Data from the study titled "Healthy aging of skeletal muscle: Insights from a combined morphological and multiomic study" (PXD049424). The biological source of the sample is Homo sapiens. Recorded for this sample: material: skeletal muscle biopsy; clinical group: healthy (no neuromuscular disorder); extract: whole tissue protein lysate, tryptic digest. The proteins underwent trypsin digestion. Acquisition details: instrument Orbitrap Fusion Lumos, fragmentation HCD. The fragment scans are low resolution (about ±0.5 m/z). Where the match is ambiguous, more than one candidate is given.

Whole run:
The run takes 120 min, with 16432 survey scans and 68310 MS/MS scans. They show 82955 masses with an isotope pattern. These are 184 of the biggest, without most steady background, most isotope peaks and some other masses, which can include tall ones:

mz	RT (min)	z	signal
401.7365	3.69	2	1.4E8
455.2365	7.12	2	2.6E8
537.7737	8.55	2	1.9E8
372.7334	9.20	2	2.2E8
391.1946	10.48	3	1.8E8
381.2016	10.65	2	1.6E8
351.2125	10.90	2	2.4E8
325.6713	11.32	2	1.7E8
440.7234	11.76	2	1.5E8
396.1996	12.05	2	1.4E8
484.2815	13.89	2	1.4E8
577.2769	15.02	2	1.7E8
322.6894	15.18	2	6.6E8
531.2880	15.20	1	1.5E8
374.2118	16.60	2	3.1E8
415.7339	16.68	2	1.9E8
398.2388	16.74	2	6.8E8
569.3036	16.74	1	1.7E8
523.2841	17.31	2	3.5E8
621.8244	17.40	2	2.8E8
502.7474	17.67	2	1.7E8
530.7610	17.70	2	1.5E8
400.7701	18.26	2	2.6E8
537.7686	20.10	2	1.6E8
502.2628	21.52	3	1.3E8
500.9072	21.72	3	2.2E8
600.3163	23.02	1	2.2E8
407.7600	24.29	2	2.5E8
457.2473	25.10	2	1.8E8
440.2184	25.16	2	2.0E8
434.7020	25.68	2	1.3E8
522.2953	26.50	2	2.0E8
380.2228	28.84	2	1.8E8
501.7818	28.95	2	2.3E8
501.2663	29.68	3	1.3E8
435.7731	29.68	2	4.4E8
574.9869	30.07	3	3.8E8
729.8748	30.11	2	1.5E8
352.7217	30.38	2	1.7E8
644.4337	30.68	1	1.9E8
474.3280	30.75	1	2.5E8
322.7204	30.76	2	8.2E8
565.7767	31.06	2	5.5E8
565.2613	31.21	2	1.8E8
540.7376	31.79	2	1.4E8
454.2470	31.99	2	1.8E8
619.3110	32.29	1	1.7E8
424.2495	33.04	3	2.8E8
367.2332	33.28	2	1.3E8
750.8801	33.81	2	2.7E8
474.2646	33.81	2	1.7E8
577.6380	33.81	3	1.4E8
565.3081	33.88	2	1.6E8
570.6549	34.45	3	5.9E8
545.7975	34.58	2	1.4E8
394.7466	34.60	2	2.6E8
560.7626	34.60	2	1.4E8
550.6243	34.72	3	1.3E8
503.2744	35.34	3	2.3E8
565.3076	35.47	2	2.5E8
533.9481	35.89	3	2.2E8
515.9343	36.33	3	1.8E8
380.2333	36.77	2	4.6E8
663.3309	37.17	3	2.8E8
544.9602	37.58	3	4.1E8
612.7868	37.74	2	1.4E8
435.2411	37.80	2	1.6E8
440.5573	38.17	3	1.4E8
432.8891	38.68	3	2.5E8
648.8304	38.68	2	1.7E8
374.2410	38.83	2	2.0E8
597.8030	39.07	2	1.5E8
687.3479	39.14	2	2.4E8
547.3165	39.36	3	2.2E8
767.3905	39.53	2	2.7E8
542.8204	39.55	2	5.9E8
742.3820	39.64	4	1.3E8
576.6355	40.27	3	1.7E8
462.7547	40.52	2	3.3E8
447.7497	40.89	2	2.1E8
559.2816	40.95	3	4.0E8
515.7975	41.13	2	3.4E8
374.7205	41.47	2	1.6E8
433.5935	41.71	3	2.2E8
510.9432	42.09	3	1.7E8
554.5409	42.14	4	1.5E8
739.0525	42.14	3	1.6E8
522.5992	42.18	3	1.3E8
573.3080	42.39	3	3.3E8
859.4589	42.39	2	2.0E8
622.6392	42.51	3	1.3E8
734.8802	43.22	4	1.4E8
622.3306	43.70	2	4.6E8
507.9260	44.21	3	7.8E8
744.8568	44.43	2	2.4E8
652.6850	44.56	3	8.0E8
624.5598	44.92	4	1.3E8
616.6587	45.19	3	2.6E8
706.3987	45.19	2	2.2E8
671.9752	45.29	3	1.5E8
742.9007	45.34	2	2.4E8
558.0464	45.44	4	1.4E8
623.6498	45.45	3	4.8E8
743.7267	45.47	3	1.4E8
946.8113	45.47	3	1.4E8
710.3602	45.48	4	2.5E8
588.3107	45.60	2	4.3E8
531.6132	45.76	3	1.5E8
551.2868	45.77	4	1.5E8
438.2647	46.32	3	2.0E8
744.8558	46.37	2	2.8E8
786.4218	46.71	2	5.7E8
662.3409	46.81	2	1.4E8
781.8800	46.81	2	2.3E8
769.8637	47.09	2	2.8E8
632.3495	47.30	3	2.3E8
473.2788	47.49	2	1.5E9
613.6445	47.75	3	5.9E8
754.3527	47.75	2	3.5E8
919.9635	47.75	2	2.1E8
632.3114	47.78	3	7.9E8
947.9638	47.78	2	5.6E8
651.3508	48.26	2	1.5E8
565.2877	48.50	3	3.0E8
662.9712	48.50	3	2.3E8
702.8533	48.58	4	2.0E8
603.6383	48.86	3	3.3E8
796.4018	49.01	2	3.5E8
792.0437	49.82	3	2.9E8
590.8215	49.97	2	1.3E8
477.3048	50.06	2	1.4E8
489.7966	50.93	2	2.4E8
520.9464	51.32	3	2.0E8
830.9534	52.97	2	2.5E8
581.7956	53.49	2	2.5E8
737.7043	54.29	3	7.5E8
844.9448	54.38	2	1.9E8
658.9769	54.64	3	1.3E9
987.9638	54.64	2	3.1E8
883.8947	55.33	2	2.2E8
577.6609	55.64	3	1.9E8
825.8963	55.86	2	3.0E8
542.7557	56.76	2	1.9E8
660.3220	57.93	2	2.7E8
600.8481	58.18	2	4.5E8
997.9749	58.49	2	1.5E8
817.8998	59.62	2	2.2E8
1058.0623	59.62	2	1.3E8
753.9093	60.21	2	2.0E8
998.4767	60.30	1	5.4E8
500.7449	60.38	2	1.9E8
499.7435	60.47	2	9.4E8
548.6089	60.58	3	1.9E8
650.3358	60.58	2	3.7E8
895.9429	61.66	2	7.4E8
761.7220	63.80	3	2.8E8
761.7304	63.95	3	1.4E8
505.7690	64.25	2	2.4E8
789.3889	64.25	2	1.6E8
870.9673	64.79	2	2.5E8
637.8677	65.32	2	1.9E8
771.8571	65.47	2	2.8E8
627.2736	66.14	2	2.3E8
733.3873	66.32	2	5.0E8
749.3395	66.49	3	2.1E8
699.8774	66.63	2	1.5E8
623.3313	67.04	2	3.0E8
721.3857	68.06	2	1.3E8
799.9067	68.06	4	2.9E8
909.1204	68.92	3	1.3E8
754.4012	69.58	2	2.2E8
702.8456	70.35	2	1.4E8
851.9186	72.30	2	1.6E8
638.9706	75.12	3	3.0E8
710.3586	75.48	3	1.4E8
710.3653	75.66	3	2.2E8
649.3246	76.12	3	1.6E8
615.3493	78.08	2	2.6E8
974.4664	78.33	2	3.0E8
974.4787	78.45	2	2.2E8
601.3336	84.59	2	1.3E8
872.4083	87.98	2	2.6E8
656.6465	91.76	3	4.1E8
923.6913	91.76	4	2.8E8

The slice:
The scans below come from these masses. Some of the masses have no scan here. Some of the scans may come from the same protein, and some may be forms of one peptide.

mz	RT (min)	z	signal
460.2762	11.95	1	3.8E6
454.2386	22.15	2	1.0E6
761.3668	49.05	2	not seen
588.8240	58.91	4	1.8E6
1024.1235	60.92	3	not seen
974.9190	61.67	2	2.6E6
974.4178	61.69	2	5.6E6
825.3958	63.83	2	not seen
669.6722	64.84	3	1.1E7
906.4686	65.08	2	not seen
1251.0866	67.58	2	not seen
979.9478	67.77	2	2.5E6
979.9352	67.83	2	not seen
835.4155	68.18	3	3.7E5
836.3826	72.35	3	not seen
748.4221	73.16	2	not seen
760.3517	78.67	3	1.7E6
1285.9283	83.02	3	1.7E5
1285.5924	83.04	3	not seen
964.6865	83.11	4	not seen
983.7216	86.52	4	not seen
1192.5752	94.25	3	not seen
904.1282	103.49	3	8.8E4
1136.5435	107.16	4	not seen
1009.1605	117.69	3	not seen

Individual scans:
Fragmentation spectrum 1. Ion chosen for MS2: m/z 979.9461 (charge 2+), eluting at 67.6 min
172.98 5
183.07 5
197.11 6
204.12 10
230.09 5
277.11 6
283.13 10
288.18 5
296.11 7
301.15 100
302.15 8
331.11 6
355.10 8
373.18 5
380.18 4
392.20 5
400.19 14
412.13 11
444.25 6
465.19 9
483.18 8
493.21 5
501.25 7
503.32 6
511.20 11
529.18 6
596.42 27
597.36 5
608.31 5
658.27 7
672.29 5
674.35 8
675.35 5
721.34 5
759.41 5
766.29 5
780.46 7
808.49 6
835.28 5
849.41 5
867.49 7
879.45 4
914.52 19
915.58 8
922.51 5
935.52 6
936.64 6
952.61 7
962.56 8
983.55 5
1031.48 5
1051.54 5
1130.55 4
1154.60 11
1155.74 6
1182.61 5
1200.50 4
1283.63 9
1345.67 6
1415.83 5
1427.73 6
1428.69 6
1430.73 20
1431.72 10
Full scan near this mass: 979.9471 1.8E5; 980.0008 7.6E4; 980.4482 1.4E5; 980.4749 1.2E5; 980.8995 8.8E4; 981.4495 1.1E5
Ions assigned: 183.07 is b2-H2O; 204.12 is y2; 230.09 is a3; 283.13 is y3-H2O; 301.15 is y3; 355.10 is b4-H2O; 373.18 is b4; 400.19 is y4; 412.13 is b5-H2O; 501.25 is a6; 511.20 is b6-H2O; 529.18 is b6; 596.42 is y6; 597.36 is y6 13C; 658.27 is b7-H2O; 759.41 is y7; 922.51 is y8; 1051.54 is y9; 1154.60 is y10; 1155.74 is y10 13C; 1182.61 is b11-H2O; 1200.50 is b11; 1283.63 is y11; 1345.67 is b12-H2O; 1430.73 is y12; 1431.72 is y12 13C
Assignment: EAGDGVFECEYYPVVPGK, probability 90%
Source protein: Filamin-C (FLNC, Q14315)

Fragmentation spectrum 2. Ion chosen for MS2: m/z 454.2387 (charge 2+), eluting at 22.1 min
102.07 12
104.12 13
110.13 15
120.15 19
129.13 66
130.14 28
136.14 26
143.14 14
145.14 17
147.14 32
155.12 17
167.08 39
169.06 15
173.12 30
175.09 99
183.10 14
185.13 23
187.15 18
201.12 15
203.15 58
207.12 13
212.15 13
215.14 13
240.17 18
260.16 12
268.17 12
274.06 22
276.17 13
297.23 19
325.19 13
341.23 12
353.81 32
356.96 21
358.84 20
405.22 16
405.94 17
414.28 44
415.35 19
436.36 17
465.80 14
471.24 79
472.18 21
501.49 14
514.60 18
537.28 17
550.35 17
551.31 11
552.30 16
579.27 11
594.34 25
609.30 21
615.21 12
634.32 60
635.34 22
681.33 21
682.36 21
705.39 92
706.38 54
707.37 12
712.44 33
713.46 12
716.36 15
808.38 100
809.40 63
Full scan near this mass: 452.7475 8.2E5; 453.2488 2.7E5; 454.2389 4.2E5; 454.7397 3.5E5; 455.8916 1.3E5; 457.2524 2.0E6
Ions assigned: 129.13 is y1-H2O; 136.14 is Y immonium; 147.14 is y1; 175.09 is a2; 185.13 is b2-H2O; 203.15 is b2; 260.16 is y2; 274.06 is b3; 414.28 is y4; 471.24 is y5; 472.18 is y5 13C; 634.32 is y6; 635.34 is y6 13C; 705.39 is y7; 706.38 is y7 13C; 808.38 is y8; 809.40 is y8 13C
Assignment: VCAYGPGLK, probability 90%
Source protein: Filamin-C (FLNC, Q14315)

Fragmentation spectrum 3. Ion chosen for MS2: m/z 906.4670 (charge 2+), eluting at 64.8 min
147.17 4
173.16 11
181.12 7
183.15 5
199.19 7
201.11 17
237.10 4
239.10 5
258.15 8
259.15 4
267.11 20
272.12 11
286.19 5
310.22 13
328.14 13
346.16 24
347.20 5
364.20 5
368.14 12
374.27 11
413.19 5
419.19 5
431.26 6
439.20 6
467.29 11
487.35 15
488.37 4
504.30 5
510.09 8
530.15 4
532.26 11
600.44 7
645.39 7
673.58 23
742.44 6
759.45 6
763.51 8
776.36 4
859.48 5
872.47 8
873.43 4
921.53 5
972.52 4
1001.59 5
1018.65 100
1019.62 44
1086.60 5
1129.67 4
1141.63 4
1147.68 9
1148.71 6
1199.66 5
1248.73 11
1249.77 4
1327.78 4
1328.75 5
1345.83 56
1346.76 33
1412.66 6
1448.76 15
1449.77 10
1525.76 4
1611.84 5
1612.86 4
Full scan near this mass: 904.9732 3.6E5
Ions assigned: 147.17 is y1; 173.16 is a2; 183.15 is b2-H2O; 201.11 is b2; 346.16 is b3-H2O; 364.20 is b3; 374.27 is y3; 439.20 is a4; 467.29 is b4; 487.35 is y4; 488.37 is y4 13C; 600.44 is y5; 673.58 is y12²⁺; 763.51 is y6; 776.36 is b7-H2O; 921.53 is y8; 1001.59 is y9-NH3; 1018.65 is y9; 1019.62 is y9 13C; 1129.67 is y10-H2O; 1147.68 is y10; 1148.71 is y10 13C; 1248.73 is y11; 1249.77 is y11 13C; 1327.78 is y12-H2O; 1328.75 is y12-NH3; 1345.83 is y12; 1346.76 is y12 13C; 1448.76 is y13; 1449.77 is y13 13C; 1611.84 is y14; 1612.86 is y14 13C
Assignment: VTYCPTEPGTYIINIK, probability 90%
Source protein: Filamin-C (FLNC, Q14315)

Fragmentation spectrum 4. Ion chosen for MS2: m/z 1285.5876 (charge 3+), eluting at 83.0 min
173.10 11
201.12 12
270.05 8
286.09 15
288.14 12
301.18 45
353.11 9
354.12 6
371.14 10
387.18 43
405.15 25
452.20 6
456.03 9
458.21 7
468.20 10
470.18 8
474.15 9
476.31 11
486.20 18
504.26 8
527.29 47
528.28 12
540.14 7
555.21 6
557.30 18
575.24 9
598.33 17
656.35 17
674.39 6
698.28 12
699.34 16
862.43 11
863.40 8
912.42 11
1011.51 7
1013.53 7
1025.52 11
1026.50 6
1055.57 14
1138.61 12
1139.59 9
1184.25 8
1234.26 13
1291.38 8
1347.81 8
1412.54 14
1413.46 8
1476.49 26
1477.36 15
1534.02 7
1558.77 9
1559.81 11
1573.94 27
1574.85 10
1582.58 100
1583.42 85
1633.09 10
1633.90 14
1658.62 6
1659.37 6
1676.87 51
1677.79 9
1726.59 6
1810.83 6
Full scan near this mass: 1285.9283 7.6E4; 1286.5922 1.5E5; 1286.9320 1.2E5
Ions assigned: 173.10 is a2; 201.12 is b2; 286.09 is b3-H2O; 301.18 is y3; 387.18 is b4-H2O; 405.15 is b4; 476.31 is a5; 486.20 is b5-H2O; 504.26 is b5; 527.29 is y5; 528.28 is y5 13C; 598.33 is y6; 674.39 is b7-H2O; 699.34 is y7; 862.43 is y8; 1025.52 is y9; 1026.50 is y9 13C; 1138.61 is y10; 1139.59 is y10 13C; 1184.25 is y21²⁺; 1291.38 is y23²⁺; 1347.81 is y24²⁺; 1412.54 is y25²⁺; 1476.49 is y27²⁺; 1534.02 is y28²⁺; 1558.77 is y14; 1559.81 is y14 13C; 1582.58 is y29²⁺; 1633.09 is y30²⁺; 1810.83 is y16
Assignment: VTCTVSTPDGAELDVDVVENHDGTFDIYYTAPEPGK, probability 90%
Source protein: Filamin-C (FLNC, Q14315)

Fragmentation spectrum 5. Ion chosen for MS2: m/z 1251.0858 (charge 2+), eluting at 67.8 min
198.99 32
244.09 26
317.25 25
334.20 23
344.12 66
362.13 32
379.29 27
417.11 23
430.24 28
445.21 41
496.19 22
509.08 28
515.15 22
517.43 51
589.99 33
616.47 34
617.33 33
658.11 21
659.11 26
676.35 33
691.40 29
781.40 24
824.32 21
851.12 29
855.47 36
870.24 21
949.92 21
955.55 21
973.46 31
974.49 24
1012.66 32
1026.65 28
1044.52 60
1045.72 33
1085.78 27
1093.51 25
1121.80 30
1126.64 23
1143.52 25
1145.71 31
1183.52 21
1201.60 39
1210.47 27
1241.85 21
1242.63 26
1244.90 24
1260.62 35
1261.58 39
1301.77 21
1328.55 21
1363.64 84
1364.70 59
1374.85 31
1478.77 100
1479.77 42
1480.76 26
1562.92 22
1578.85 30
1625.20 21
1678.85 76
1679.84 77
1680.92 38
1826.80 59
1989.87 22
Ions assigned: 317.25 is y3; 430.24 is y4; 496.19 is b5-NH3; 517.43 is y5; 616.47 is y6; 676.35 is b6; 955.55 is y10-H2O; 973.46 is y10; 974.49 is y10 13C; 1026.65 is y11-H2O; 1044.52 is y11; 1045.72 is y11 13C; 1260.62 is y13; 1328.55 is b12; 1363.64 is y14; 1364.70 is y14 13C; 1478.77 is y15; 1479.77 is y15 13C; 1678.85 is y17; 1679.84 is y17 13C
Assignment: ANEPTYFTVDCSEAGQGDVSIGIK, probability 90%
Source protein: Filamin-C (FLNC, Q14315)

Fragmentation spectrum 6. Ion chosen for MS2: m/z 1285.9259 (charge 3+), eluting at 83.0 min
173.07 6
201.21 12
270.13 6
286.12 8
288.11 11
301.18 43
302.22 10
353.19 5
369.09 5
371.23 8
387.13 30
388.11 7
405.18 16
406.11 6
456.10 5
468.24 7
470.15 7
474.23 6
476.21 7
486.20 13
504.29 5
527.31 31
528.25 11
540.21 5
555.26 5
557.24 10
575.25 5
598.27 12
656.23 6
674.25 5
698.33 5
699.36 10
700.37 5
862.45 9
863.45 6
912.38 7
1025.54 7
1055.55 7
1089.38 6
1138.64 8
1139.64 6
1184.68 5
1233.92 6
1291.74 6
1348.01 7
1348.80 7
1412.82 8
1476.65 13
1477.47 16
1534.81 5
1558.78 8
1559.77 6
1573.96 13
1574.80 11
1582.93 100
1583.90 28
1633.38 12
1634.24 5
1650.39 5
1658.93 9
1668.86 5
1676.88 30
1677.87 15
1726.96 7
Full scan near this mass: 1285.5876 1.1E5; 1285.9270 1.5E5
Compared with scan 4, this peptide measures about 1.01 Da heavier. Shared peaks include scan 4's y14, y21²⁺, y23²⁺, y24²⁺, y25²⁺, y27²⁺, y29²⁺ and y30²⁺.
Ions assigned: 173.07 is a2; 201.21 is b2; 286.12 is b3-H2O; 301.18 is y3; 387.13 is b4-H2O; 388.11 is b4-H2O 13C; 405.18 is b4; 476.21 is a5; 486.20 is b5-H2O; 504.29 is b5; 527.31 is y5; 528.25 is y5 13C; 598.27 is y6; 674.25 is b7-H2O; 699.36 is y7; 700.37 is y7 13C; 862.45 is y8; 863.45 is y8 13C; 1025.54 is y9; 1138.64 is y10; 1139.64 is y10 13C; 1184.68 is y21²⁺; 1233.92 is y22²⁺; 1291.74 is y23²⁺; 1348.01 is y24²⁺; 1412.82 is y25²⁺; 1476.65 is y27²⁺; 1558.78 is y14; 1559.77 is y14 13C; 1573.96 is y29-H2O²⁺; 1582.93 is y29²⁺; 1633.38 is y30²⁺; 1676.88 is y31²⁺
Assignment: VTCTVSTPDGAELDVDVVEN[+0.9840]HDGTFDIYYTAPEPGK, probability 70%
Source protein: Filamin-C (FLNC, Q14315), if the peptide is right

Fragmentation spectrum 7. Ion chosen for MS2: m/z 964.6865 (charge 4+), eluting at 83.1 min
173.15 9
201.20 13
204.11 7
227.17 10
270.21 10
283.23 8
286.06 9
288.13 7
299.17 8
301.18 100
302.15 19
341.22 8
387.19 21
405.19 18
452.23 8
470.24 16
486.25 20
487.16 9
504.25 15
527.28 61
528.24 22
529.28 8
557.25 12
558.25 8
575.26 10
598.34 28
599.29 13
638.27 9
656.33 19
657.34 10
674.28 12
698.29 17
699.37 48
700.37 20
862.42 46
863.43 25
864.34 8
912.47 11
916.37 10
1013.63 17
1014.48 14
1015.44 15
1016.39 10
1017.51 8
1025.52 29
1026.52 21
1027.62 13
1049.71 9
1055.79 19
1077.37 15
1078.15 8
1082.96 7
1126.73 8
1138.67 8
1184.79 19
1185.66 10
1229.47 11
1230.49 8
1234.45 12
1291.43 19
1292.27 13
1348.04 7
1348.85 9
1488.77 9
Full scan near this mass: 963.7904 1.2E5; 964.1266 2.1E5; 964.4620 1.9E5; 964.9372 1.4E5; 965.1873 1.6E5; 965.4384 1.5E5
Compared with scan 4, this peptide measures about 0.98 Da heavier. Shared peaks include scan 4's y3, y5, y6, y7, y8, y9, y10 and y24²⁺.
Ions assigned: 173.15 is a2; 201.20 is b2; 204.11 is y2; 283.23 is y3-H2O; 286.06 is b3-H2O; 301.18 is y3; 341.22 is y7-H2O²⁺; 387.19 is b4-H2O; 405.19 is b4; 486.25 is b5-H2O; 504.25 is b5; 527.28 is y5; 528.24 is y5 13C; 598.34 is y6; 599.29 is y6 13C; 674.28 is b7-H2O; 699.37 is y7; 700.37 is y7 13C; 862.42 is y8; 863.43 is y8 13C; 1025.52 is y9; 1026.52 is y9 13C; 1055.79 is y29³⁺; 1077.37 is y19²⁺; 1082.96 is b21-H2O²⁺; 1138.67 is y10; 1184.79 is y21²⁺; 1234.45 is y22²⁺; 1348.04 is y24²⁺; 1488.77 is b15 or b28-H2O²⁺
Assignment: VTCTVSTPDGAELDVDVVEN[+0.9840]HDGTFDIYYTAPEPGK, probability 75%
Source protein: Filamin-C (FLNC, Q14315), if the peptide is right

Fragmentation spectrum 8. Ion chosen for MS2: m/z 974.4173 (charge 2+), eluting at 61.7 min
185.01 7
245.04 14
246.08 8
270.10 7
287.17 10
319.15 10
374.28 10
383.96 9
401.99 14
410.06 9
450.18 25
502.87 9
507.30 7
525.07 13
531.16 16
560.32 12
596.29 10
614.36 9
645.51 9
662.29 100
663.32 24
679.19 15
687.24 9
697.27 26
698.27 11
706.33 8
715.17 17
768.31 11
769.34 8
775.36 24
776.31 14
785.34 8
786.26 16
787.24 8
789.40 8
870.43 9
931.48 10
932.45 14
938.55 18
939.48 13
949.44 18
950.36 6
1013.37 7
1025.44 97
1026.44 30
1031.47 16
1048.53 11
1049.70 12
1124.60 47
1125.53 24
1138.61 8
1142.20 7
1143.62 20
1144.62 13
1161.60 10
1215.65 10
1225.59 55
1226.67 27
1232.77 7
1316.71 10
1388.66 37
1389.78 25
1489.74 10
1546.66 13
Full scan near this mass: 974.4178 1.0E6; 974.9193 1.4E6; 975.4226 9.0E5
Ions assigned: 270.10 is b3-NH3; 287.17 is b3; 319.15 is y3; 401.99 is b4; 450.18 is y4; 560.32 is b6; 662.29 is y6; 663.32 is y6 13C; 706.33 is b7-NH3; 775.36 is y7; 776.31 is y7 13C; 938.55 is y8; 939.48 is y8 13C; 1025.44 is y9; 1026.44 is y9 13C; 1124.60 is y10; 1125.53 is y10 13C; 1225.59 is y11; 1226.67 is y11 13C; 1388.66 is y12; 1389.78 is y12 13C; 1489.74 is y13; 1546.66 is y14
Assignment: DNGDGTYTVSYLPDMSGR, probability 90%
Source protein: Filamin-C (FLNC, Q14315)

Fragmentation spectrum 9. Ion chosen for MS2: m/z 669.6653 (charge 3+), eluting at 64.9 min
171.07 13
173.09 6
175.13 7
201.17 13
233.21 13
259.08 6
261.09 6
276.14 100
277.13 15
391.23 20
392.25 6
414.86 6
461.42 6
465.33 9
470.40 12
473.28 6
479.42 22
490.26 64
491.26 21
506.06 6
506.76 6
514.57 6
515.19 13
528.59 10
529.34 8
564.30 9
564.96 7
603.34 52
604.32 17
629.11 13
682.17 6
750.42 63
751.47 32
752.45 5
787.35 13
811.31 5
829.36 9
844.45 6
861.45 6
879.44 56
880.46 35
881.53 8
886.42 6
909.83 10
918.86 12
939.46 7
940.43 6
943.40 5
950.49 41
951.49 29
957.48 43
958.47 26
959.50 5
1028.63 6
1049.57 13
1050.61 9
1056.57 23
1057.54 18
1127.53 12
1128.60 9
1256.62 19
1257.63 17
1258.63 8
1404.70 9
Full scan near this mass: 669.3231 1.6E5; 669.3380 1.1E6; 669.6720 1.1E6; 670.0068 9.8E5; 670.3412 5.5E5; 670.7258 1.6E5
Ions assigned: 171.07 is b2; 175.13 is y1; 259.08 is y2-NH3; 276.14 is y2; 391.23 is y3; 392.25 is y3 13C; 473.28 is y4-NH3; 490.26 is y4; 491.26 is y4 13C; 564.96 is b11²⁺; 603.34 is y5; 604.32 is y5 13C; 629.11 is b12²⁺; 750.42 is y6; 751.47 is y6 13C; 829.36 is b8; 861.45 is y7-H2O; 879.44 is y7; 880.46 is y7 13C; 918.86 is y16²⁺; 950.49 is y8; 951.49 is y8 13C; 1049.57 is y9; 1050.61 is y9 13C; 1404.70 is b13
Assignment: GLSEGHTFQ[+0.9840]VAEFIVDTR, probability 90% / GLSEGHTFQVAEFIVDTR at M+1, probability 5%
Deamidation and a 13C precursor both add about 1 Da.
Source protein: Filamin-C (FLNC, Q14315)

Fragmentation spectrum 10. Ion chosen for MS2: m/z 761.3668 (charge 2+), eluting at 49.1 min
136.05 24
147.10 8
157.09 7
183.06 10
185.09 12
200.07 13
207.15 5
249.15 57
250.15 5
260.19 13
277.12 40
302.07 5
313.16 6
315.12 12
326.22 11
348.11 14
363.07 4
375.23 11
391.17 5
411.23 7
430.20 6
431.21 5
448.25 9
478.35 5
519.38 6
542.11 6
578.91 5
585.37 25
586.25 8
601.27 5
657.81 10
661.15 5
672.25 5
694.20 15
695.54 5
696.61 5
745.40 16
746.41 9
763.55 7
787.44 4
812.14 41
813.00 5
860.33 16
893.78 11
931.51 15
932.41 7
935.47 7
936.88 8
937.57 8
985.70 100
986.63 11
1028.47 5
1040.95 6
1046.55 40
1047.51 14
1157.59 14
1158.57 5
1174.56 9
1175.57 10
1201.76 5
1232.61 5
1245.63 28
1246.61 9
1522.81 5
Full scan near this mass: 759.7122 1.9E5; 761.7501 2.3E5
Ions assigned: 136.05 is Y immonium; 147.10 is y1; 249.15 is a2; 260.19 is y2; 277.12 is b2; 348.11 is b3; 375.23 is y3; 448.25 is a4; 578.91 is y11-H2O²⁺; 585.37 is y5; 586.25 is y5 13C; 745.40 is y7; 746.41 is y7 13C; 860.33 is y8; 931.51 is y9; 932.41 is y9 13C; 1028.47 is y10-H2O; 1046.55 is y10; 1047.51 is y10 13C; 1157.59 is y11-NH3; 1158.57 is y11-NH3 13C; 1174.56 is y11; 1245.63 is y12; 1246.61 is y12 13C
Assignment: LYAQDADGCPIDIK, probability 90%
Source protein: Filamin-C (FLNC, Q14315)

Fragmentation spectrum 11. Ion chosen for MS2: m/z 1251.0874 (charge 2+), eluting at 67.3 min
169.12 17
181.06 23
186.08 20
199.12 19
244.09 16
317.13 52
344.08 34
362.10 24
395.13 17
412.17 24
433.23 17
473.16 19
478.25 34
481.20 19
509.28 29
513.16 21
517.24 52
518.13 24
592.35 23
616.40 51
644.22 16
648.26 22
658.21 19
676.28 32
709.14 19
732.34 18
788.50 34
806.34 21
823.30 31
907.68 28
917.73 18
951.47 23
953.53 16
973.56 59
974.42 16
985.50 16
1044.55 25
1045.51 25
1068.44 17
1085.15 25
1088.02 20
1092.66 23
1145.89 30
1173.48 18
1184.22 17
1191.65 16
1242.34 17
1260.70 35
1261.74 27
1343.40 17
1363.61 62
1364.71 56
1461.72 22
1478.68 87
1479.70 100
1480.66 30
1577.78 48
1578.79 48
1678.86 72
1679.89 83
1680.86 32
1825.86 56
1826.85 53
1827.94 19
Same precursor as scan 5 and at about the same time. The peaks in common include that scan's y5, y6, y10, y11, y13, y14, y15 and y17.
Ions assigned: 169.12 is b2-NH3; 186.08 is b2; 317.13 is y3; 395.13 is b4-NH3; 412.17 is b4; 513.16 is b5; 517.24 is y5; 518.13 is y5 13C; 616.40 is y6; 648.26 is a6; 658.21 is b6-H2O; 676.28 is b6; 788.50 is y8; 806.34 is b7-NH3; 823.30 is b7; 973.56 is y10; 974.42 is y10 13C; 1044.55 is y11; 1045.51 is y20²⁺; 1085.15 is y21-H2O²⁺; 1173.48 is y12; 1242.34 is precursor-H2O²⁺; 1260.70 is y13; 1261.74 is y13 13C; 1363.61 is y14; 1364.71 is y14 13C; 1461.72 is y15-NH3; 1478.68 is y15; 1479.70 is y15 13C; 1577.78 is y16; 1578.79 is y16 13C; 1678.86 is y17; 1679.89 is y17 13C; 1825.86 is y18; 1826.85 is y18 13C
Assignment: ANEPTYFTVDCSEAGQGDVSIGIK, probability 90%
Source protein: Filamin-C (FLNC, Q14315)

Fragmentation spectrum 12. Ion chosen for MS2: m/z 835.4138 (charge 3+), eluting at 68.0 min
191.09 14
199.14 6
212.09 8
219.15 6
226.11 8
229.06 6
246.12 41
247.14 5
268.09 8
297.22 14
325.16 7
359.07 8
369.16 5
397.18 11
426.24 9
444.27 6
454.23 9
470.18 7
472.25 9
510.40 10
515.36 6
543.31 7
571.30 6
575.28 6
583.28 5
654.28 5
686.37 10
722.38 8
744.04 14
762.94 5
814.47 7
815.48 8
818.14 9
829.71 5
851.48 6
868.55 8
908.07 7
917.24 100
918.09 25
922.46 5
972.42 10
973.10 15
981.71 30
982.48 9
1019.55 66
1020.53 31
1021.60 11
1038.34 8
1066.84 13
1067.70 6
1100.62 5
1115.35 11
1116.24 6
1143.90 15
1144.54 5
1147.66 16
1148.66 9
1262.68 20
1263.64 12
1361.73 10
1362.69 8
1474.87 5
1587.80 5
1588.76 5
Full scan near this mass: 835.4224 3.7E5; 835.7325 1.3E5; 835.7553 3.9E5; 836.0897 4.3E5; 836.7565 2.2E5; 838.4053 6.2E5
Ions assigned: 191.09 is a2; 219.15 is b2; 246.12 is y2; 426.24 is y7²⁺; 510.40 is y9²⁺; 515.36 is a6; 543.31 is b6; 575.28 is y5; 654.28 is b7-H2O; 722.38 is y6; 818.14 is y15²⁺; 851.48 is y7; 868.55 is y16²⁺; 908.07 is y17-H2O²⁺; 917.24 is y17²⁺; 922.46 is y8; 972.42 is y18-H2O²⁺; 981.71 is y18²⁺; 1019.55 is y9; 1020.53 is y9 13C; 1038.34 is y19²⁺; 1066.84 is y20²⁺; 1115.35 is y21²⁺; 1143.90 is y22²⁺; 1147.66 is y10; 1148.66 is y10 13C; 1262.68 is y11; 1263.64 is y11 13C; 1361.73 is y12; 1362.69 is y12 13C; 1474.87 is y13
Assignment: AFGPGLEPTGCIVDKPAEFTIDAR, probability 90%
Source protein: Filamin-C (FLNC, Q14315)

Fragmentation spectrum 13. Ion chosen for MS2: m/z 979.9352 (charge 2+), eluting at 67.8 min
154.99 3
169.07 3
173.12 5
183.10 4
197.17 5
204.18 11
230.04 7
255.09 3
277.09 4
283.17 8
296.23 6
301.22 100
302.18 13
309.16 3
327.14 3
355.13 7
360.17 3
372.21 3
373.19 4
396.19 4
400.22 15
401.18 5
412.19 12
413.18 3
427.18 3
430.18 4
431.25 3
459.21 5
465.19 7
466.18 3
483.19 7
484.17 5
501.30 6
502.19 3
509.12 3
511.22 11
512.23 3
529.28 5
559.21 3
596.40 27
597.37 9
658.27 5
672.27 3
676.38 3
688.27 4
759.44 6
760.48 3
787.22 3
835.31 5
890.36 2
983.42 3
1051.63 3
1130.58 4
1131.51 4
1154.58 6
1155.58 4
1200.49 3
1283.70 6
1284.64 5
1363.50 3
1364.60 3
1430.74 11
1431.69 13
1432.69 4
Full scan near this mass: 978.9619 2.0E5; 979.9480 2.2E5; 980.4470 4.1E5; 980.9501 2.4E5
The same precursor as scan 1 and at about the same time. Recurring here: that scan's y3, y4, y6, y7, y9, y10, y11 and y12.
Ions assigned: 173.12 is a2; 183.10 is b2-H2O; 204.18 is y2; 283.17 is y3-H2O; 301.22 is y3; 355.13 is b4-H2O; 373.19 is b4; 400.22 is y4; 401.18 is y4 13C; 412.19 is b5-H2O; 430.18 is b5; 501.30 is a6; 511.22 is b6-H2O; 529.28 is b6; 596.40 is y6; 597.37 is y6 13C; 658.27 is b7-H2O; 676.38 is b7; 759.44 is y7; 760.48 is y7 13C; 890.36 is b9-H2O; 1051.63 is y9; 1154.58 is y10; 1155.58 is y10 13C; 1200.49 is b11; 1283.70 is y11; 1284.64 is y11 13C; 1363.50 is b12; 1364.60 is b12 13C; 1430.74 is y12; 1431.69 is y12 13C
Assignment: EAGDGVFECEYYPVVPGK, probability 90%
Source protein: Filamin-C (FLNC, Q14315)

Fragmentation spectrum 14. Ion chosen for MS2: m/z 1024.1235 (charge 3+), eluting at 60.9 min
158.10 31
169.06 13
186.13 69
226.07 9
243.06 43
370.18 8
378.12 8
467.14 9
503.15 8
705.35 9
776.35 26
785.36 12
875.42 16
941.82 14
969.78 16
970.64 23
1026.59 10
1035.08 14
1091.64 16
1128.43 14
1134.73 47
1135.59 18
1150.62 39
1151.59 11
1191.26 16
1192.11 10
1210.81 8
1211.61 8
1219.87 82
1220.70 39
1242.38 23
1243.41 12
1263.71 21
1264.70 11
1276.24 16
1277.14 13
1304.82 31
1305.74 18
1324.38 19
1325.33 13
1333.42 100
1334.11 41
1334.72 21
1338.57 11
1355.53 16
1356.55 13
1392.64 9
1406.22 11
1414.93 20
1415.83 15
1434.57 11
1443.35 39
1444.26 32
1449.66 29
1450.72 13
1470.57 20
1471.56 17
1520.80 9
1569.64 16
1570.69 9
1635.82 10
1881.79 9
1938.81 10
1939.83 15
Ions assigned: 158.10 is a2; 169.06 is b2-NH3; 186.13 is b2; 226.07 is b3-NH3; 243.06 is b3; 378.12 is a4; 503.15 is b6-NH3; 785.36 is b9-H2O or y14²⁺; 941.82 is y17²⁺; 969.78 is y18²⁺; 1128.43 is y10; 1134.73 is y21²⁺; 1191.26 is y22²⁺; 1219.87 is y23²⁺; 1242.38 is y11; 1243.41 is y11 13C; 1276.24 is y24²⁺; 1304.82 is y25²⁺; 1333.42 is y26²⁺; 1338.57 is y12-NH3; 1355.53 is y12; 1356.55 is y12 13C; 1414.93 is y27²⁺; 1443.35 is y28²⁺; 1470.57 is y13; 1471.56 is y13 13C; 1569.64 is y14; 1570.69 is y14 13C; 1881.79 is y17; 1938.81 is y18
Assignment: NAGYGGLGLSIEGPSKVDINCEDM[+15.9949]ED[-18.0106]GTCK, probability 10% / NAGYGGLGLSIEGPSKVDINCED[-18.0106]M[+15.9949]EDGTCK, probability 10% / NAGYGGLGLSIEGPSKVDINCEDM[+15.9949]EDGT[-18.0106]CK, probability 5% / NAGYGGLGLSIEGPSKVDINCE[-18.0106]DM[+15.9949]EDGTCK, probability 5%
Same sequence; the site is what is uncertain.
Source protein: Filamin-C (FLNC, Q14315), if the peptide is right

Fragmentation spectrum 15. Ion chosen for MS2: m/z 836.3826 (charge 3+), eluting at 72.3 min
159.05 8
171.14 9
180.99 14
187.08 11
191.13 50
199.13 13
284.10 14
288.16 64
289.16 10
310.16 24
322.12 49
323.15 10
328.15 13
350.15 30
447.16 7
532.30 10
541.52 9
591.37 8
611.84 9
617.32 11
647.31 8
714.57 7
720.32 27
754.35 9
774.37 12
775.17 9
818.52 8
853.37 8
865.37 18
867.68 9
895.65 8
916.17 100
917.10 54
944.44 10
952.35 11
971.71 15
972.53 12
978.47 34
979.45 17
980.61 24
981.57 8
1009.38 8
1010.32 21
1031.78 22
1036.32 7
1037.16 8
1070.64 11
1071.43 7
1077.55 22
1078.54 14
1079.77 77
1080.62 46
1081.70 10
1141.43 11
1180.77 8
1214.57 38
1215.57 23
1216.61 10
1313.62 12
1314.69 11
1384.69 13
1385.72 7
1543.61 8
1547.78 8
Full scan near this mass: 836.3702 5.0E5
Ions assigned: 159.05 is W immonium; 288.16 is y2; 322.12 is a2; 350.15 is b2; 447.16 is b3; 532.30 is y4; 647.31 is y5; 720.32 is y19³⁺; 774.37 is b6 or y13²⁺; 865.37 is y7; 867.68 is y15²⁺; 916.17 is y16²⁺; 978.47 is y8; 979.45 is y8 13C; 980.61 is y17²⁺; 1070.64 is y19-H2O²⁺; 1077.55 is y9; 1078.54 is y9 13C; 1079.77 is y19²⁺; 1214.57 is y10; 1215.57 is y10 13C; 1313.62 is y11; 1314.69 is y11 13C; 1384.69 is y12; 1385.72 is y12 13C; 1547.78 is y13
Assignment: YWPTEPGEYAVHVICDDEDIR, probability 90%
Source protein: Filamin-C (FLNC, Q14315)

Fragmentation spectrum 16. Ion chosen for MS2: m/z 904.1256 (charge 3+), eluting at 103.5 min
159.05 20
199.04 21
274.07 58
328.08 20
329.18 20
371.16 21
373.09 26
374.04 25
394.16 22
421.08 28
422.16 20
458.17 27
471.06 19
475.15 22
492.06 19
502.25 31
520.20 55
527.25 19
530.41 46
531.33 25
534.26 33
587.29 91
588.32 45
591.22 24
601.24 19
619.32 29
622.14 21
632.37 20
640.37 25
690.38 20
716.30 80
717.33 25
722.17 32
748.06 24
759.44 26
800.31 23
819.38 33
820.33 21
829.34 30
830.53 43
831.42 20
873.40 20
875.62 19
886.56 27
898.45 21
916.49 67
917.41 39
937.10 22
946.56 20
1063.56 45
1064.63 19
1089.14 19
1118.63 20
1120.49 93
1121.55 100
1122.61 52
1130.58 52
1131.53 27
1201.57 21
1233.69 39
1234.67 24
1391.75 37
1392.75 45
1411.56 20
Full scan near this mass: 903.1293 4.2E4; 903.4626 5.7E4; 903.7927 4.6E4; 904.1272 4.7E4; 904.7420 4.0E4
Ions assigned: 159.05 is b2; 274.07 is b3; 329.18 is y3-NH3; 421.08 is b4; 502.25 is b5-H2O; 520.20 is b5; 530.41 is y5; 587.29 is y6; 588.32 is y6 13C; 601.24 is b6-H2O; 619.32 is b6; 716.30 is y7; 717.33 is y7 13C; 819.38 is b8; 820.33 is b8 13C; 829.34 is y8; 916.49 is y9; 917.41 is y9 13C; 937.10 is y19-H2O²⁺; 1063.56 is y10; 1064.63 is y10 13C; 1120.49 is y11; 1201.57 is b12-H2O; 1233.69 is y12; 1234.67 is y12 13C; 1391.75 is y14
Assignment: SADFVVEAIGTEVGTLGFSIEGPSQAK at M+1, probability 90%
Source protein: Filamin-C (FLNC, Q14315)

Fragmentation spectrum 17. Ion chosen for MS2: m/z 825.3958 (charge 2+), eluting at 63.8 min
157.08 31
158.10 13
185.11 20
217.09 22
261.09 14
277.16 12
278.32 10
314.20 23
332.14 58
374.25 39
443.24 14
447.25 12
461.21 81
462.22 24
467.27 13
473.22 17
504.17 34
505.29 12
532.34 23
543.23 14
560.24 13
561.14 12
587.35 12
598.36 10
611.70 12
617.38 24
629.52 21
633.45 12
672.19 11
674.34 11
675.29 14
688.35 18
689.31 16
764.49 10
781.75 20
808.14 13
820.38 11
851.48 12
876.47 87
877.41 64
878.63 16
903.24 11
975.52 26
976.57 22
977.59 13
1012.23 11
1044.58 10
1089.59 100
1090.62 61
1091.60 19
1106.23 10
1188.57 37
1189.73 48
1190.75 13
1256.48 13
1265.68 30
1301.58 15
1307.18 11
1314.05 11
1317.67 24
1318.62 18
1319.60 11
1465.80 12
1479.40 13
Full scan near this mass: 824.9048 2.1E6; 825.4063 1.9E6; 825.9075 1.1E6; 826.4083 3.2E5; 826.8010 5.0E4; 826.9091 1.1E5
Ions assigned: 157.08 is a2; 185.11 is b2; 261.09 is y2; 314.20 is b3-H2O or y3-H2O; 332.14 is b3 or y3; 443.24 is b4-H2O; 447.25 is y4; 461.21 is b4; 462.22 is b4 13C; 504.17 is y5; 505.29 is y5 13C; 532.34 is a5; 560.24 is b5; 617.38 is y6; 675.29 is b6; 688.35 is y7; 876.47 is y9; 975.52 is y10; 1189.73 is y12; 1190.75 is y12 13C; 1301.58 is b13-NH3 or y13-NH3; 1318.62 is y13 or b13; 1465.80 is y14
Assignment: SPFEVN[+0.9840]VGMALGDANK, probability 75%
Source protein: Filamin-C (FLNC, Q14315), if the peptide is right

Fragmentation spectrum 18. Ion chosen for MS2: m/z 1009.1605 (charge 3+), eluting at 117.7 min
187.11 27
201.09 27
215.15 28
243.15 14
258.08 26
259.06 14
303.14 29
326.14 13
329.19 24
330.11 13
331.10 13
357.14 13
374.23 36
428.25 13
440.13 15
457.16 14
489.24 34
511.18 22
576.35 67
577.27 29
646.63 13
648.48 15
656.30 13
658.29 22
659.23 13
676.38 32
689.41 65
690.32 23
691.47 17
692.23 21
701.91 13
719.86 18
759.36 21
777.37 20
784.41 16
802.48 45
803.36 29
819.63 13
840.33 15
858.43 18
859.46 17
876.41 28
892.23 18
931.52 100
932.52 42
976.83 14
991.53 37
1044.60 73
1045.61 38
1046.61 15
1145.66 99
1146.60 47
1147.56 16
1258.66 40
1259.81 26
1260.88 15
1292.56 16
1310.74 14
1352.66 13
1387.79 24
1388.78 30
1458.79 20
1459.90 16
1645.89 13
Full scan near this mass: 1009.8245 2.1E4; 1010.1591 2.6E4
Ions assigned: 258.08 is a3; 303.14 is y3; 329.19 is a4; 357.14 is b4; 374.23 is y4; 428.25 is b5; 489.24 is y5; 511.18 is b6-H2O; 576.35 is y6; 577.27 is y6 13C; 658.29 is b7-H2O; 676.38 is b7; 689.41 is y7; 690.32 is y7 13C; 719.86 is b15²⁺; 759.36 is b8-H2O; 777.37 is b8; 784.41 is b16²⁺ or y8-H2O; 802.48 is y8; 803.36 is y8 13C; 858.43 is y17²⁺ or b9-H2O; 876.41 is b9; 931.52 is y9; 932.52 is y9 13C; 991.53 is b10 or b20²⁺; 1044.60 is y10; 1045.61 is y10 13C; 1145.66 is y11; 1146.60 is y11 13C; 1258.66 is y12; 1259.81 is y12 13C; 1292.56 is b13-H2O; 1387.79 is y13; 1458.79 is y14; 1459.90 is y14 13C
Assignment: VGEAATFTVDCSEAGEAELTIEILSDAGVK, probability 90%
Source protein: Filamin-C (FLNC, Q14315)

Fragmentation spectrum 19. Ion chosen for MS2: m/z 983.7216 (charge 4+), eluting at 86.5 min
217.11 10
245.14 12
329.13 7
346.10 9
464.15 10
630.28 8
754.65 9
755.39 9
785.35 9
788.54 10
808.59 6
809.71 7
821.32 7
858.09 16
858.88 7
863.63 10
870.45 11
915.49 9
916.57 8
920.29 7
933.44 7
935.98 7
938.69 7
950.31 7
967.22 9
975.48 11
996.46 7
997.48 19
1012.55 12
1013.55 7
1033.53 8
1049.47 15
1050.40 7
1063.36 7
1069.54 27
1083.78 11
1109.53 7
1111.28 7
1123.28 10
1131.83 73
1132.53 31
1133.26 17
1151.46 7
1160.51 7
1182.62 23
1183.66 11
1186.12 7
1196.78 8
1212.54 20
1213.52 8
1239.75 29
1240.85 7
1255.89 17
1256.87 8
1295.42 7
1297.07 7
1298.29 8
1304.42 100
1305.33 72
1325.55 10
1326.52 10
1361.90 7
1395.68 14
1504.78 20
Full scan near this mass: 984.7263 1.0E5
Ions assigned: 755.39 is y7-H2O; 785.35 is b14²⁺; 788.54 is y22³⁺; 808.59 is y15²⁺; 821.32 is b8; 858.09 is y16²⁺; 870.45 is y8; 915.49 is y17²⁺; 920.29 is b9; 997.48 is y18²⁺; 1049.47 is b10; 1050.40 is b10 13C; 1083.78 is y10; 1109.53 is b20²⁺; 1131.83 is y21²⁺; 1212.54 is b11; 1213.52 is b11 13C; 1255.89 is y23²⁺; 1295.42 is y24-H2O²⁺; 1304.42 is y24²⁺; 1325.55 is b12; 1326.52 is b12 13C
Assignment: DNKDGSCTVEYIPFTPGDYDVNITFGGRPIPGSPFR, probability 90%
Source protein: Filamin-C (FLNC, Q14315)

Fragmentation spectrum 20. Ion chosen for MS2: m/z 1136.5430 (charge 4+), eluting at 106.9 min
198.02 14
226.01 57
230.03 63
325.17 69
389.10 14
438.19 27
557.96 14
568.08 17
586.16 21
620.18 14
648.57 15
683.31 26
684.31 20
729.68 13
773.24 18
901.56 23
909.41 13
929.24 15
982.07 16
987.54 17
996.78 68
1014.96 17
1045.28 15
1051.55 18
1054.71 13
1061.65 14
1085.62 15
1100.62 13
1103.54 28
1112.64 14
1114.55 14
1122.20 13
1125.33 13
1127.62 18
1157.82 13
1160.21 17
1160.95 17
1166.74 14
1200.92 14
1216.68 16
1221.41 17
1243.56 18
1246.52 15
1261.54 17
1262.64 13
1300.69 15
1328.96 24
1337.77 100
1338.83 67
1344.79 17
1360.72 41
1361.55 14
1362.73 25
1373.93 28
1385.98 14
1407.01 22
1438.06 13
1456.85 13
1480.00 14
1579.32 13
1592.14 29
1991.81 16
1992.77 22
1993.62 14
Ions assigned: 226.01 is y2-H2O; 557.96 is y9²⁺; 586.16 is b5-H2O; 773.24 is b7-NH3; 996.78 is y17²⁺; 1061.65 is y28³⁺; 1103.54 is y19²⁺ or b20-H2O²⁺; 1112.64 is b20²⁺; 1114.55 is y9; 1160.21 is y20²⁺ or b21-H2O²⁺; 1243.56 is b11-H2O; 1261.54 is b11; 1262.64 is b11 13C; 1300.69 is y11; 1337.77 is y23²⁺; 1360.72 is b12; 1361.55 is b12 13C; 1592.14 is y28²⁺; 1991.81 is y17; 1992.77 is y17 13C
Assignment: EAM[+15.9949]QQADDWLGVPQVIAPEEIVDPNVDEHSVMTYLSQFPK at M+1, probability 50% / EAM[+15.9949]QQADDWLGVPQVIAPEEIVDPN[+0.9840]VDEHSVMTYLSQFPK, probability 5%
Deamidation and a 13C precursor both add about 1 Da.
Source protein: Filamin-C (FLNC, Q14315), if the peptide is right

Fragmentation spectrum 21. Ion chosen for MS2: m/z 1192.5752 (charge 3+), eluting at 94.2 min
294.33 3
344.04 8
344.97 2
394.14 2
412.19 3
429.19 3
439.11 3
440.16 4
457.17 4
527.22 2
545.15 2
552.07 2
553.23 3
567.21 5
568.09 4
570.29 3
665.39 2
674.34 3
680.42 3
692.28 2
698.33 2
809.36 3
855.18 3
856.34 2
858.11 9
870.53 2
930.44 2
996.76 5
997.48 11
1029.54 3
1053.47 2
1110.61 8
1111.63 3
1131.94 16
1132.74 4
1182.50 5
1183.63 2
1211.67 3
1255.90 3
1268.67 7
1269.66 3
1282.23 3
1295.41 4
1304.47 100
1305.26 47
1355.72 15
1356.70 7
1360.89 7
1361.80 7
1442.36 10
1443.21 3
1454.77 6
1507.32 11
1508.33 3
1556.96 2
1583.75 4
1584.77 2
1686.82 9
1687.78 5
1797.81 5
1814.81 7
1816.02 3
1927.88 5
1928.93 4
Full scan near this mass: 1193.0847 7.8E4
Relative to scan 19, this peptide measures about 356.15 Da lighter. Shared peaks include that scan's y8, y16²⁺, y18²⁺, y21²⁺ and y24²⁺.
Ions assigned: 674.34 is b7-H2O; 692.28 is b7; 855.18 is b8; 856.34 is b8 13C; 858.11 is y16²⁺; 870.53 is y8; 997.48 is y18²⁺; 1131.94 is y21²⁺; 1182.50 is y22²⁺; 1304.47 is y24²⁺; 1442.36 is y26²⁺; 1507.32 is b28²⁺ or y27²⁺; 1556.96 is y28²⁺
Assignment: DGSCTVEYIPFTPGDYDVN[+0.9840]ITFGGRPIPGSPFR, probability 65% / DGSCTVEYIPFTPGDYDVNITFGGRPIPGSPFR at M+1, probability 25%
Deamidation and a 13C precursor both add about 1 Da.
Source protein: Filamin-C (FLNC, Q14315)

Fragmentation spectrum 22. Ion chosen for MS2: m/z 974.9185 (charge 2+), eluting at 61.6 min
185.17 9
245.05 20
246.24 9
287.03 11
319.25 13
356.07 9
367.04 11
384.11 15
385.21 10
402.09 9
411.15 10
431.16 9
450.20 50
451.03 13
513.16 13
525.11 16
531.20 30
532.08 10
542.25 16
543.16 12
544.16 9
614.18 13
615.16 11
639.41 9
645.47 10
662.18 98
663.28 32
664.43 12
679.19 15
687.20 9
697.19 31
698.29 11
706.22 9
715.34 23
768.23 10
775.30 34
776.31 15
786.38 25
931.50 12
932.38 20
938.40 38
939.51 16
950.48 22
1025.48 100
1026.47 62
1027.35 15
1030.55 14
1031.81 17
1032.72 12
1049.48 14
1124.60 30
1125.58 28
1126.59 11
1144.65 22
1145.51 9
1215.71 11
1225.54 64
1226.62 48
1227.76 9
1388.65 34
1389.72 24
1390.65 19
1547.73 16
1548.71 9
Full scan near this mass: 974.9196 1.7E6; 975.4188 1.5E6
Relative to scan 8, the neutral mass is about 1.00 Da heavier. Recurring here: scan 8's y4, y6, y7, y8, y9, y10, y11 and y12.
Ions assigned: 319.25 is y3; 450.20 is y4; 451.03 is y4 13C; 513.16 is y9²⁺; 662.18 is y6; 663.28 is y6 13C; 706.22 is b7-H2O; 775.30 is y7; 776.31 is y7 13C; 938.40 is y8; 939.51 is y8 13C; 1025.48 is y9; 1026.47 is y9 13C; 1124.60 is y10; 1225.54 is y11; 1226.62 is y11 13C; 1388.65 is y12; 1389.72 is y12 13C
Assignment: DN[+0.9840]GDGTYTVSYLPDMSGR, probability 55% / DNGDGTYTVSYLPDMSGR at M+1, probability 25%
Source protein: Filamin-C (FLNC, Q14315), if the peptide is right

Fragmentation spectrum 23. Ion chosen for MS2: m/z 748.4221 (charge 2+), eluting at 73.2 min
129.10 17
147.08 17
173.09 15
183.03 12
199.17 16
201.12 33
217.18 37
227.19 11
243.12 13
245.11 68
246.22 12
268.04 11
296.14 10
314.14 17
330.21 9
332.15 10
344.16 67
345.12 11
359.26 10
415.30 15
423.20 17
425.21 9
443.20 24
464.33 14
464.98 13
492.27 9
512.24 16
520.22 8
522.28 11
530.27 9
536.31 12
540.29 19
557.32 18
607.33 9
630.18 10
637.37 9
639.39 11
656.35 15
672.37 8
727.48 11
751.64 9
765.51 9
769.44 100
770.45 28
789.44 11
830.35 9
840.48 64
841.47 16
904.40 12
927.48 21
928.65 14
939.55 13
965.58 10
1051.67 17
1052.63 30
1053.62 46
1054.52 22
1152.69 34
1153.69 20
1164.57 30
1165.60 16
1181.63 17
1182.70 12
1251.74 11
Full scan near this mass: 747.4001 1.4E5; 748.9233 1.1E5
Ions assigned: 129.10 is y1-H2O; 147.08 is y1; 217.18 is a2; 227.19 is b2-H2O; 245.11 is b2; 330.21 is y3-NH3; 344.16 is b3; 415.30 is a4; 425.21 is b4-H2O; 443.20 is b4; 540.29 is b5-NH3; 557.32 is b5; 639.39 is b6-NH3; 656.35 is b6; 672.37 is y6; 727.48 is b7; 769.44 is y7; 770.45 is y7 13C; 840.48 is y8; 841.47 is y8 13C; 904.40 is b9-NH3; 939.55 is y9; 1053.62 is y10; 1054.52 is y10 13C; 1152.69 is y11; 1153.69 is y11 13C; 1251.74 is y12
Assignment: PFVVNVAPPLDLSK, probability 90%
Source protein: Filamin-C (FLNC, Q14315)

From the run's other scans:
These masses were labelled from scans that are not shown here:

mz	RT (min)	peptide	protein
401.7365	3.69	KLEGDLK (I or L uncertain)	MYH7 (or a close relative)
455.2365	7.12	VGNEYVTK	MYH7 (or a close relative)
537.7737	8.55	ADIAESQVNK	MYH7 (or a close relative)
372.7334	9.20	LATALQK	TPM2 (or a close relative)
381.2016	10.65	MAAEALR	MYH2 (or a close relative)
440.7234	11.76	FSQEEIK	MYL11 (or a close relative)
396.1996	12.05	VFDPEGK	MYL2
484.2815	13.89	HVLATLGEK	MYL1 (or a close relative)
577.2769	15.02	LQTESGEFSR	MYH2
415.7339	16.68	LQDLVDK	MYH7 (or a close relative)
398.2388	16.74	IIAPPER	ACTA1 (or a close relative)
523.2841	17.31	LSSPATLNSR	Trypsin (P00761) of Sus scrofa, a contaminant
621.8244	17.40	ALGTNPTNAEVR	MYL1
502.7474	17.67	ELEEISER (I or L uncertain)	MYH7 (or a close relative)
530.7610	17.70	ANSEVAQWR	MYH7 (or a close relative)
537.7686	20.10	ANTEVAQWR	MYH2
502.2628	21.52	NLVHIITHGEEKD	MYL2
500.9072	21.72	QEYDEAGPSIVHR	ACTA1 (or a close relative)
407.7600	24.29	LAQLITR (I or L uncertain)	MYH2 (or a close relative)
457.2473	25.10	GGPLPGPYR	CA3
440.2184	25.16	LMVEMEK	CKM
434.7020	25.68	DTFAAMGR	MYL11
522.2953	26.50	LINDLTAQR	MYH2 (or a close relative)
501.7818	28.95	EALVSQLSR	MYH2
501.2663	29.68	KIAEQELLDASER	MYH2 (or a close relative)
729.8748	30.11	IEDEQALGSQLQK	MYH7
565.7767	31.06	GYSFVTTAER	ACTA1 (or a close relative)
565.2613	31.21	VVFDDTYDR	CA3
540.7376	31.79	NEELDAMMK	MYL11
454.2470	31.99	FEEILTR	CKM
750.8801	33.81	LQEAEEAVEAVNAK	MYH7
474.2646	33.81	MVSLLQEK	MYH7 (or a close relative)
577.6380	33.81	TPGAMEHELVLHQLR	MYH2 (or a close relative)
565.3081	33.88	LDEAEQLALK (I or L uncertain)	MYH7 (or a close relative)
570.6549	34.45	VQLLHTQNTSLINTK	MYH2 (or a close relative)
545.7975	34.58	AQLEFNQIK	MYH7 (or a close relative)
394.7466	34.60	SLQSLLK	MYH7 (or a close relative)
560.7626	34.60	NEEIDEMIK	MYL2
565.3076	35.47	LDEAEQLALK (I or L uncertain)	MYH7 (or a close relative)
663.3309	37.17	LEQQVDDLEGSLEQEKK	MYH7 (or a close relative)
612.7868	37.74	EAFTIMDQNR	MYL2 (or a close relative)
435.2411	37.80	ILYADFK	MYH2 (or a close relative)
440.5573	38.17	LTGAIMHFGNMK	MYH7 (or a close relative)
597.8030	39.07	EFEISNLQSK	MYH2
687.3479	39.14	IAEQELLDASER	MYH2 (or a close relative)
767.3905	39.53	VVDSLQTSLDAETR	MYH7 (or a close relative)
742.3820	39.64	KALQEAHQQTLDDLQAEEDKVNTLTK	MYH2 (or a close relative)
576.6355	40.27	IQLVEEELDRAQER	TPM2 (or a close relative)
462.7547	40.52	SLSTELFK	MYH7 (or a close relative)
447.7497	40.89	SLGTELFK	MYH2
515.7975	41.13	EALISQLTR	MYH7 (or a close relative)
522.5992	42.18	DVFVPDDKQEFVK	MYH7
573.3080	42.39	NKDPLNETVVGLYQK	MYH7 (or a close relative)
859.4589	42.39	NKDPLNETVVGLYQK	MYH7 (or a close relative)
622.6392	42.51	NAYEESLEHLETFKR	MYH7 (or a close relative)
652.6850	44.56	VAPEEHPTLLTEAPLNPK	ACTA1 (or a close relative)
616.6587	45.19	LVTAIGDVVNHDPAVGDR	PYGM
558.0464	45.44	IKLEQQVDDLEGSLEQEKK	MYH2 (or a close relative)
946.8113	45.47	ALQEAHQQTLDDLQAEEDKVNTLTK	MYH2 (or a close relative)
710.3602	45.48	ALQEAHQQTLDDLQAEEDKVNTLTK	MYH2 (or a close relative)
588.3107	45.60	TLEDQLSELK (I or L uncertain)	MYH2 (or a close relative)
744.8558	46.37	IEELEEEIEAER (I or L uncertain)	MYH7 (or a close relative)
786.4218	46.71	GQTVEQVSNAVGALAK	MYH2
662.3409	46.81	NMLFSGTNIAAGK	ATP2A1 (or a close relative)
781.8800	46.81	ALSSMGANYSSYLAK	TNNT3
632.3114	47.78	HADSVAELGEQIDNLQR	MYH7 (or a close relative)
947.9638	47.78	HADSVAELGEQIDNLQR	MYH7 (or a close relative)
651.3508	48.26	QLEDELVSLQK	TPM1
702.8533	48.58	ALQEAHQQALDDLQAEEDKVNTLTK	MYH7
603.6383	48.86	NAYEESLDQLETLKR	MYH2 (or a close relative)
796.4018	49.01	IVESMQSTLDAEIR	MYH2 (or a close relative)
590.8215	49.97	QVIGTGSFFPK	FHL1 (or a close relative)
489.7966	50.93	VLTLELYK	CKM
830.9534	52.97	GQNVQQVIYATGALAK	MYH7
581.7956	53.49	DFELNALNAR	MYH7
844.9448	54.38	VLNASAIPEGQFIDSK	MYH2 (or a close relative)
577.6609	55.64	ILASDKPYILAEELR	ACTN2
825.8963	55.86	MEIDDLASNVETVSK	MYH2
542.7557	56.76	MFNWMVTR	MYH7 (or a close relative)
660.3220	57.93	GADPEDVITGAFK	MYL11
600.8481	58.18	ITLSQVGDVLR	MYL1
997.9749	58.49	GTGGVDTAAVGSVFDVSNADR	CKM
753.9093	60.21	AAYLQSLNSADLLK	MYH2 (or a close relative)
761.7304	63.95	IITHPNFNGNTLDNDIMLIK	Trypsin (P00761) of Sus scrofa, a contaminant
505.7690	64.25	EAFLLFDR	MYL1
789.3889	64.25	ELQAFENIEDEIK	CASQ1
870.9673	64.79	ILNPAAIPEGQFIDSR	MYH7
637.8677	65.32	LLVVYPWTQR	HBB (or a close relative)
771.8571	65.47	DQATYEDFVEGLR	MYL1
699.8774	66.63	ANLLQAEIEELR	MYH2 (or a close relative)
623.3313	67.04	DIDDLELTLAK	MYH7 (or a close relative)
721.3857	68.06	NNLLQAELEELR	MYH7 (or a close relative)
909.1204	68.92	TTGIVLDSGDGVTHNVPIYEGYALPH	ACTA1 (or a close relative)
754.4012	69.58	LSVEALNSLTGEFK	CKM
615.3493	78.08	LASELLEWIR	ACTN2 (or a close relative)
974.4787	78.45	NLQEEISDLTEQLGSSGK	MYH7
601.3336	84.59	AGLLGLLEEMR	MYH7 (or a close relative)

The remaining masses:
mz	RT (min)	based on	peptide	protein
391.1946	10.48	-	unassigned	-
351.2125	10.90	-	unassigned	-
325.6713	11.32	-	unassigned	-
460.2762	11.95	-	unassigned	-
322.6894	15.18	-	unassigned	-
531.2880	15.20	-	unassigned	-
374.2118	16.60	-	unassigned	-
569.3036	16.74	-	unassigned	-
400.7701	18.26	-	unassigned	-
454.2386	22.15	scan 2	VCAYGPGLK	FLNC
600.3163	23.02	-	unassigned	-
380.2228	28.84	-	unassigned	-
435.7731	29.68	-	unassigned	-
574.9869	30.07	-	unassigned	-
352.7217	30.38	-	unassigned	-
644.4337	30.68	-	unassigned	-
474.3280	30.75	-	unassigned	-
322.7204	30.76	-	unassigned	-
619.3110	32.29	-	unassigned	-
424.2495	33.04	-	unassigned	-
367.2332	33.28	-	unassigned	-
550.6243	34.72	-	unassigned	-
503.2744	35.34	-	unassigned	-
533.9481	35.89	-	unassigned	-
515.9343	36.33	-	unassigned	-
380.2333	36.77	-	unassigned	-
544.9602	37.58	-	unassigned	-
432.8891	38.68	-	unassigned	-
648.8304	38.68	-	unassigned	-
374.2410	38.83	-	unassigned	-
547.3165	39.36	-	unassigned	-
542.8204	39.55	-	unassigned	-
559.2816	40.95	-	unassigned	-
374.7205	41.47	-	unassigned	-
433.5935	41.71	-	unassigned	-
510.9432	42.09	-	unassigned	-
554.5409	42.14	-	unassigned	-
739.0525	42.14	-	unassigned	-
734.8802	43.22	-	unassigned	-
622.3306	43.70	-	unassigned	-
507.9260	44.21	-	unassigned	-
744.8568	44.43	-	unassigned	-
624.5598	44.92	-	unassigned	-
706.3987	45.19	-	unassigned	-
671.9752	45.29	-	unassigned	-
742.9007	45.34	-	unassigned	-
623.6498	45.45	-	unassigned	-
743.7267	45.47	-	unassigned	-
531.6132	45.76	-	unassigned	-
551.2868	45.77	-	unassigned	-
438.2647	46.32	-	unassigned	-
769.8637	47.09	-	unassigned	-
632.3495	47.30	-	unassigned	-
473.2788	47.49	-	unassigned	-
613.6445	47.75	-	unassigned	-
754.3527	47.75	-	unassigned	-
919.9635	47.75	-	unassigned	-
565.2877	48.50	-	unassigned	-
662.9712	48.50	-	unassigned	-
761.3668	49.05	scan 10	LYAQDADGCPIDIK	FLNC
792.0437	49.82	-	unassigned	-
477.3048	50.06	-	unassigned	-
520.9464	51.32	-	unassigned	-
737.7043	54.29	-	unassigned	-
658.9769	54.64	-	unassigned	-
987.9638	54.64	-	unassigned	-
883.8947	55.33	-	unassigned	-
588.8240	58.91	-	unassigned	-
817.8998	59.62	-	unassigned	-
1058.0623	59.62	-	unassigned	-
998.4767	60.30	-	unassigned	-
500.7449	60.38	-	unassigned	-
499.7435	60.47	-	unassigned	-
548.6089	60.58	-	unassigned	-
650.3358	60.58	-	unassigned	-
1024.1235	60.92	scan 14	NAGYGGLGLSIEGPSKVDINCEDM[+15.9949]ED[-18.0106]GTCK (only a guess)	FLNC, if the peptide is right
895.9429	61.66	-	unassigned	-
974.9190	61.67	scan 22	DN[+0.9840]GDGTYTVSYLPDMSGR (uncertain)	FLNC, if the peptide is right
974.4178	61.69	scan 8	DNGDGTYTVSYLPDMSGR	FLNC
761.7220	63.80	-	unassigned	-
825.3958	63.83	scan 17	SPFEVN[+0.9840]VGMALGDANK (uncertain)	FLNC, if the peptide is right
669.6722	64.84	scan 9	GLSEGHTFQ[+0.9840]VAEFIVDTR	FLNC
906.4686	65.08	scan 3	VTYCPTEPGTYIINIK	FLNC
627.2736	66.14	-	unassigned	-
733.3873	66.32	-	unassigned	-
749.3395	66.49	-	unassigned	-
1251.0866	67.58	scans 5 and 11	ANEPTYFTVDCSEAGQGDVSIGIK	FLNC
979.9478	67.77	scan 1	EAGDGVFECEYYPVVPGK	FLNC
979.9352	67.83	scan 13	EAGDGVFECEYYPVVPGK	FLNC
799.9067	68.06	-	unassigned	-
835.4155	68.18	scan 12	AFGPGLEPTGCIVDKPAEFTIDAR	FLNC
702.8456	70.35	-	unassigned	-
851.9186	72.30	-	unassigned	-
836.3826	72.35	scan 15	YWPTEPGEYAVHVICDDEDIR	FLNC
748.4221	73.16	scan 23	PFVVNVAPPLDLSK	FLNC
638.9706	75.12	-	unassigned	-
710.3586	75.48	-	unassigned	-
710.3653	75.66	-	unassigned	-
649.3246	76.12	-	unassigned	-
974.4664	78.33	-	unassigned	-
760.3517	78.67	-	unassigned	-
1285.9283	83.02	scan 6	VTCTVSTPDGAELDVDVVEN[+0.9840]HDGTFDIYYTAPEPGK (uncertain)	FLNC, if the peptide is right
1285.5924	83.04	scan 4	VTCTVSTPDGAELDVDVVENHDGTFDIYYTAPEPGK	FLNC
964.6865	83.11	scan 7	VTCTVSTPDGAELDVDVVEN[+0.9840]HDGTFDIYYTAPEPGK (uncertain)	FLNC, if the peptide is right
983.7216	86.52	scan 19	DNKDGSCTVEYIPFTPGDYDVNITFGGRPIPGSPFR	FLNC
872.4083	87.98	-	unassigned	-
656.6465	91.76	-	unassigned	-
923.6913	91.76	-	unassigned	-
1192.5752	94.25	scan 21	DGSCTVEYIPFTPGDYDVN[+0.9840]ITFGGRPIPGSPFR (uncertain)	FLNC
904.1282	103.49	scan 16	SADFVVEAIGTEVGTLGFSIEGPSQAK at M+1	FLNC
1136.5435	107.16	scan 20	EAM[+15.9949]QQADDWLGVPQVIAPEEIVDPNVDEHSVMTYLSQFPK at M+1 (only a guess)	FLNC, if the peptide is right
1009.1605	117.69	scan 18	VGEAATFTVDCSEAGEAELTIEILSDAGVK	FLNC

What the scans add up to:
- Scans 1, 2, 3, 4, 5, 8, 9, 10, 11, 12, 13, 15, 16, 18, 19, 21 and 23: 15 peptides of Filamin-C (FLNC, Q14315). These scans cover residues 527-544, 589-615, 630-650, 672-695, 704-717, 781-804, 955-968, 1065-1073, 1170-1199, 1399-1434, 1592-1609, 1678-1713, 2050-2067 and 2098-2113 of its 2725 residues. Scans 6, 7, 14, 17, 20 and 22 may belong here too.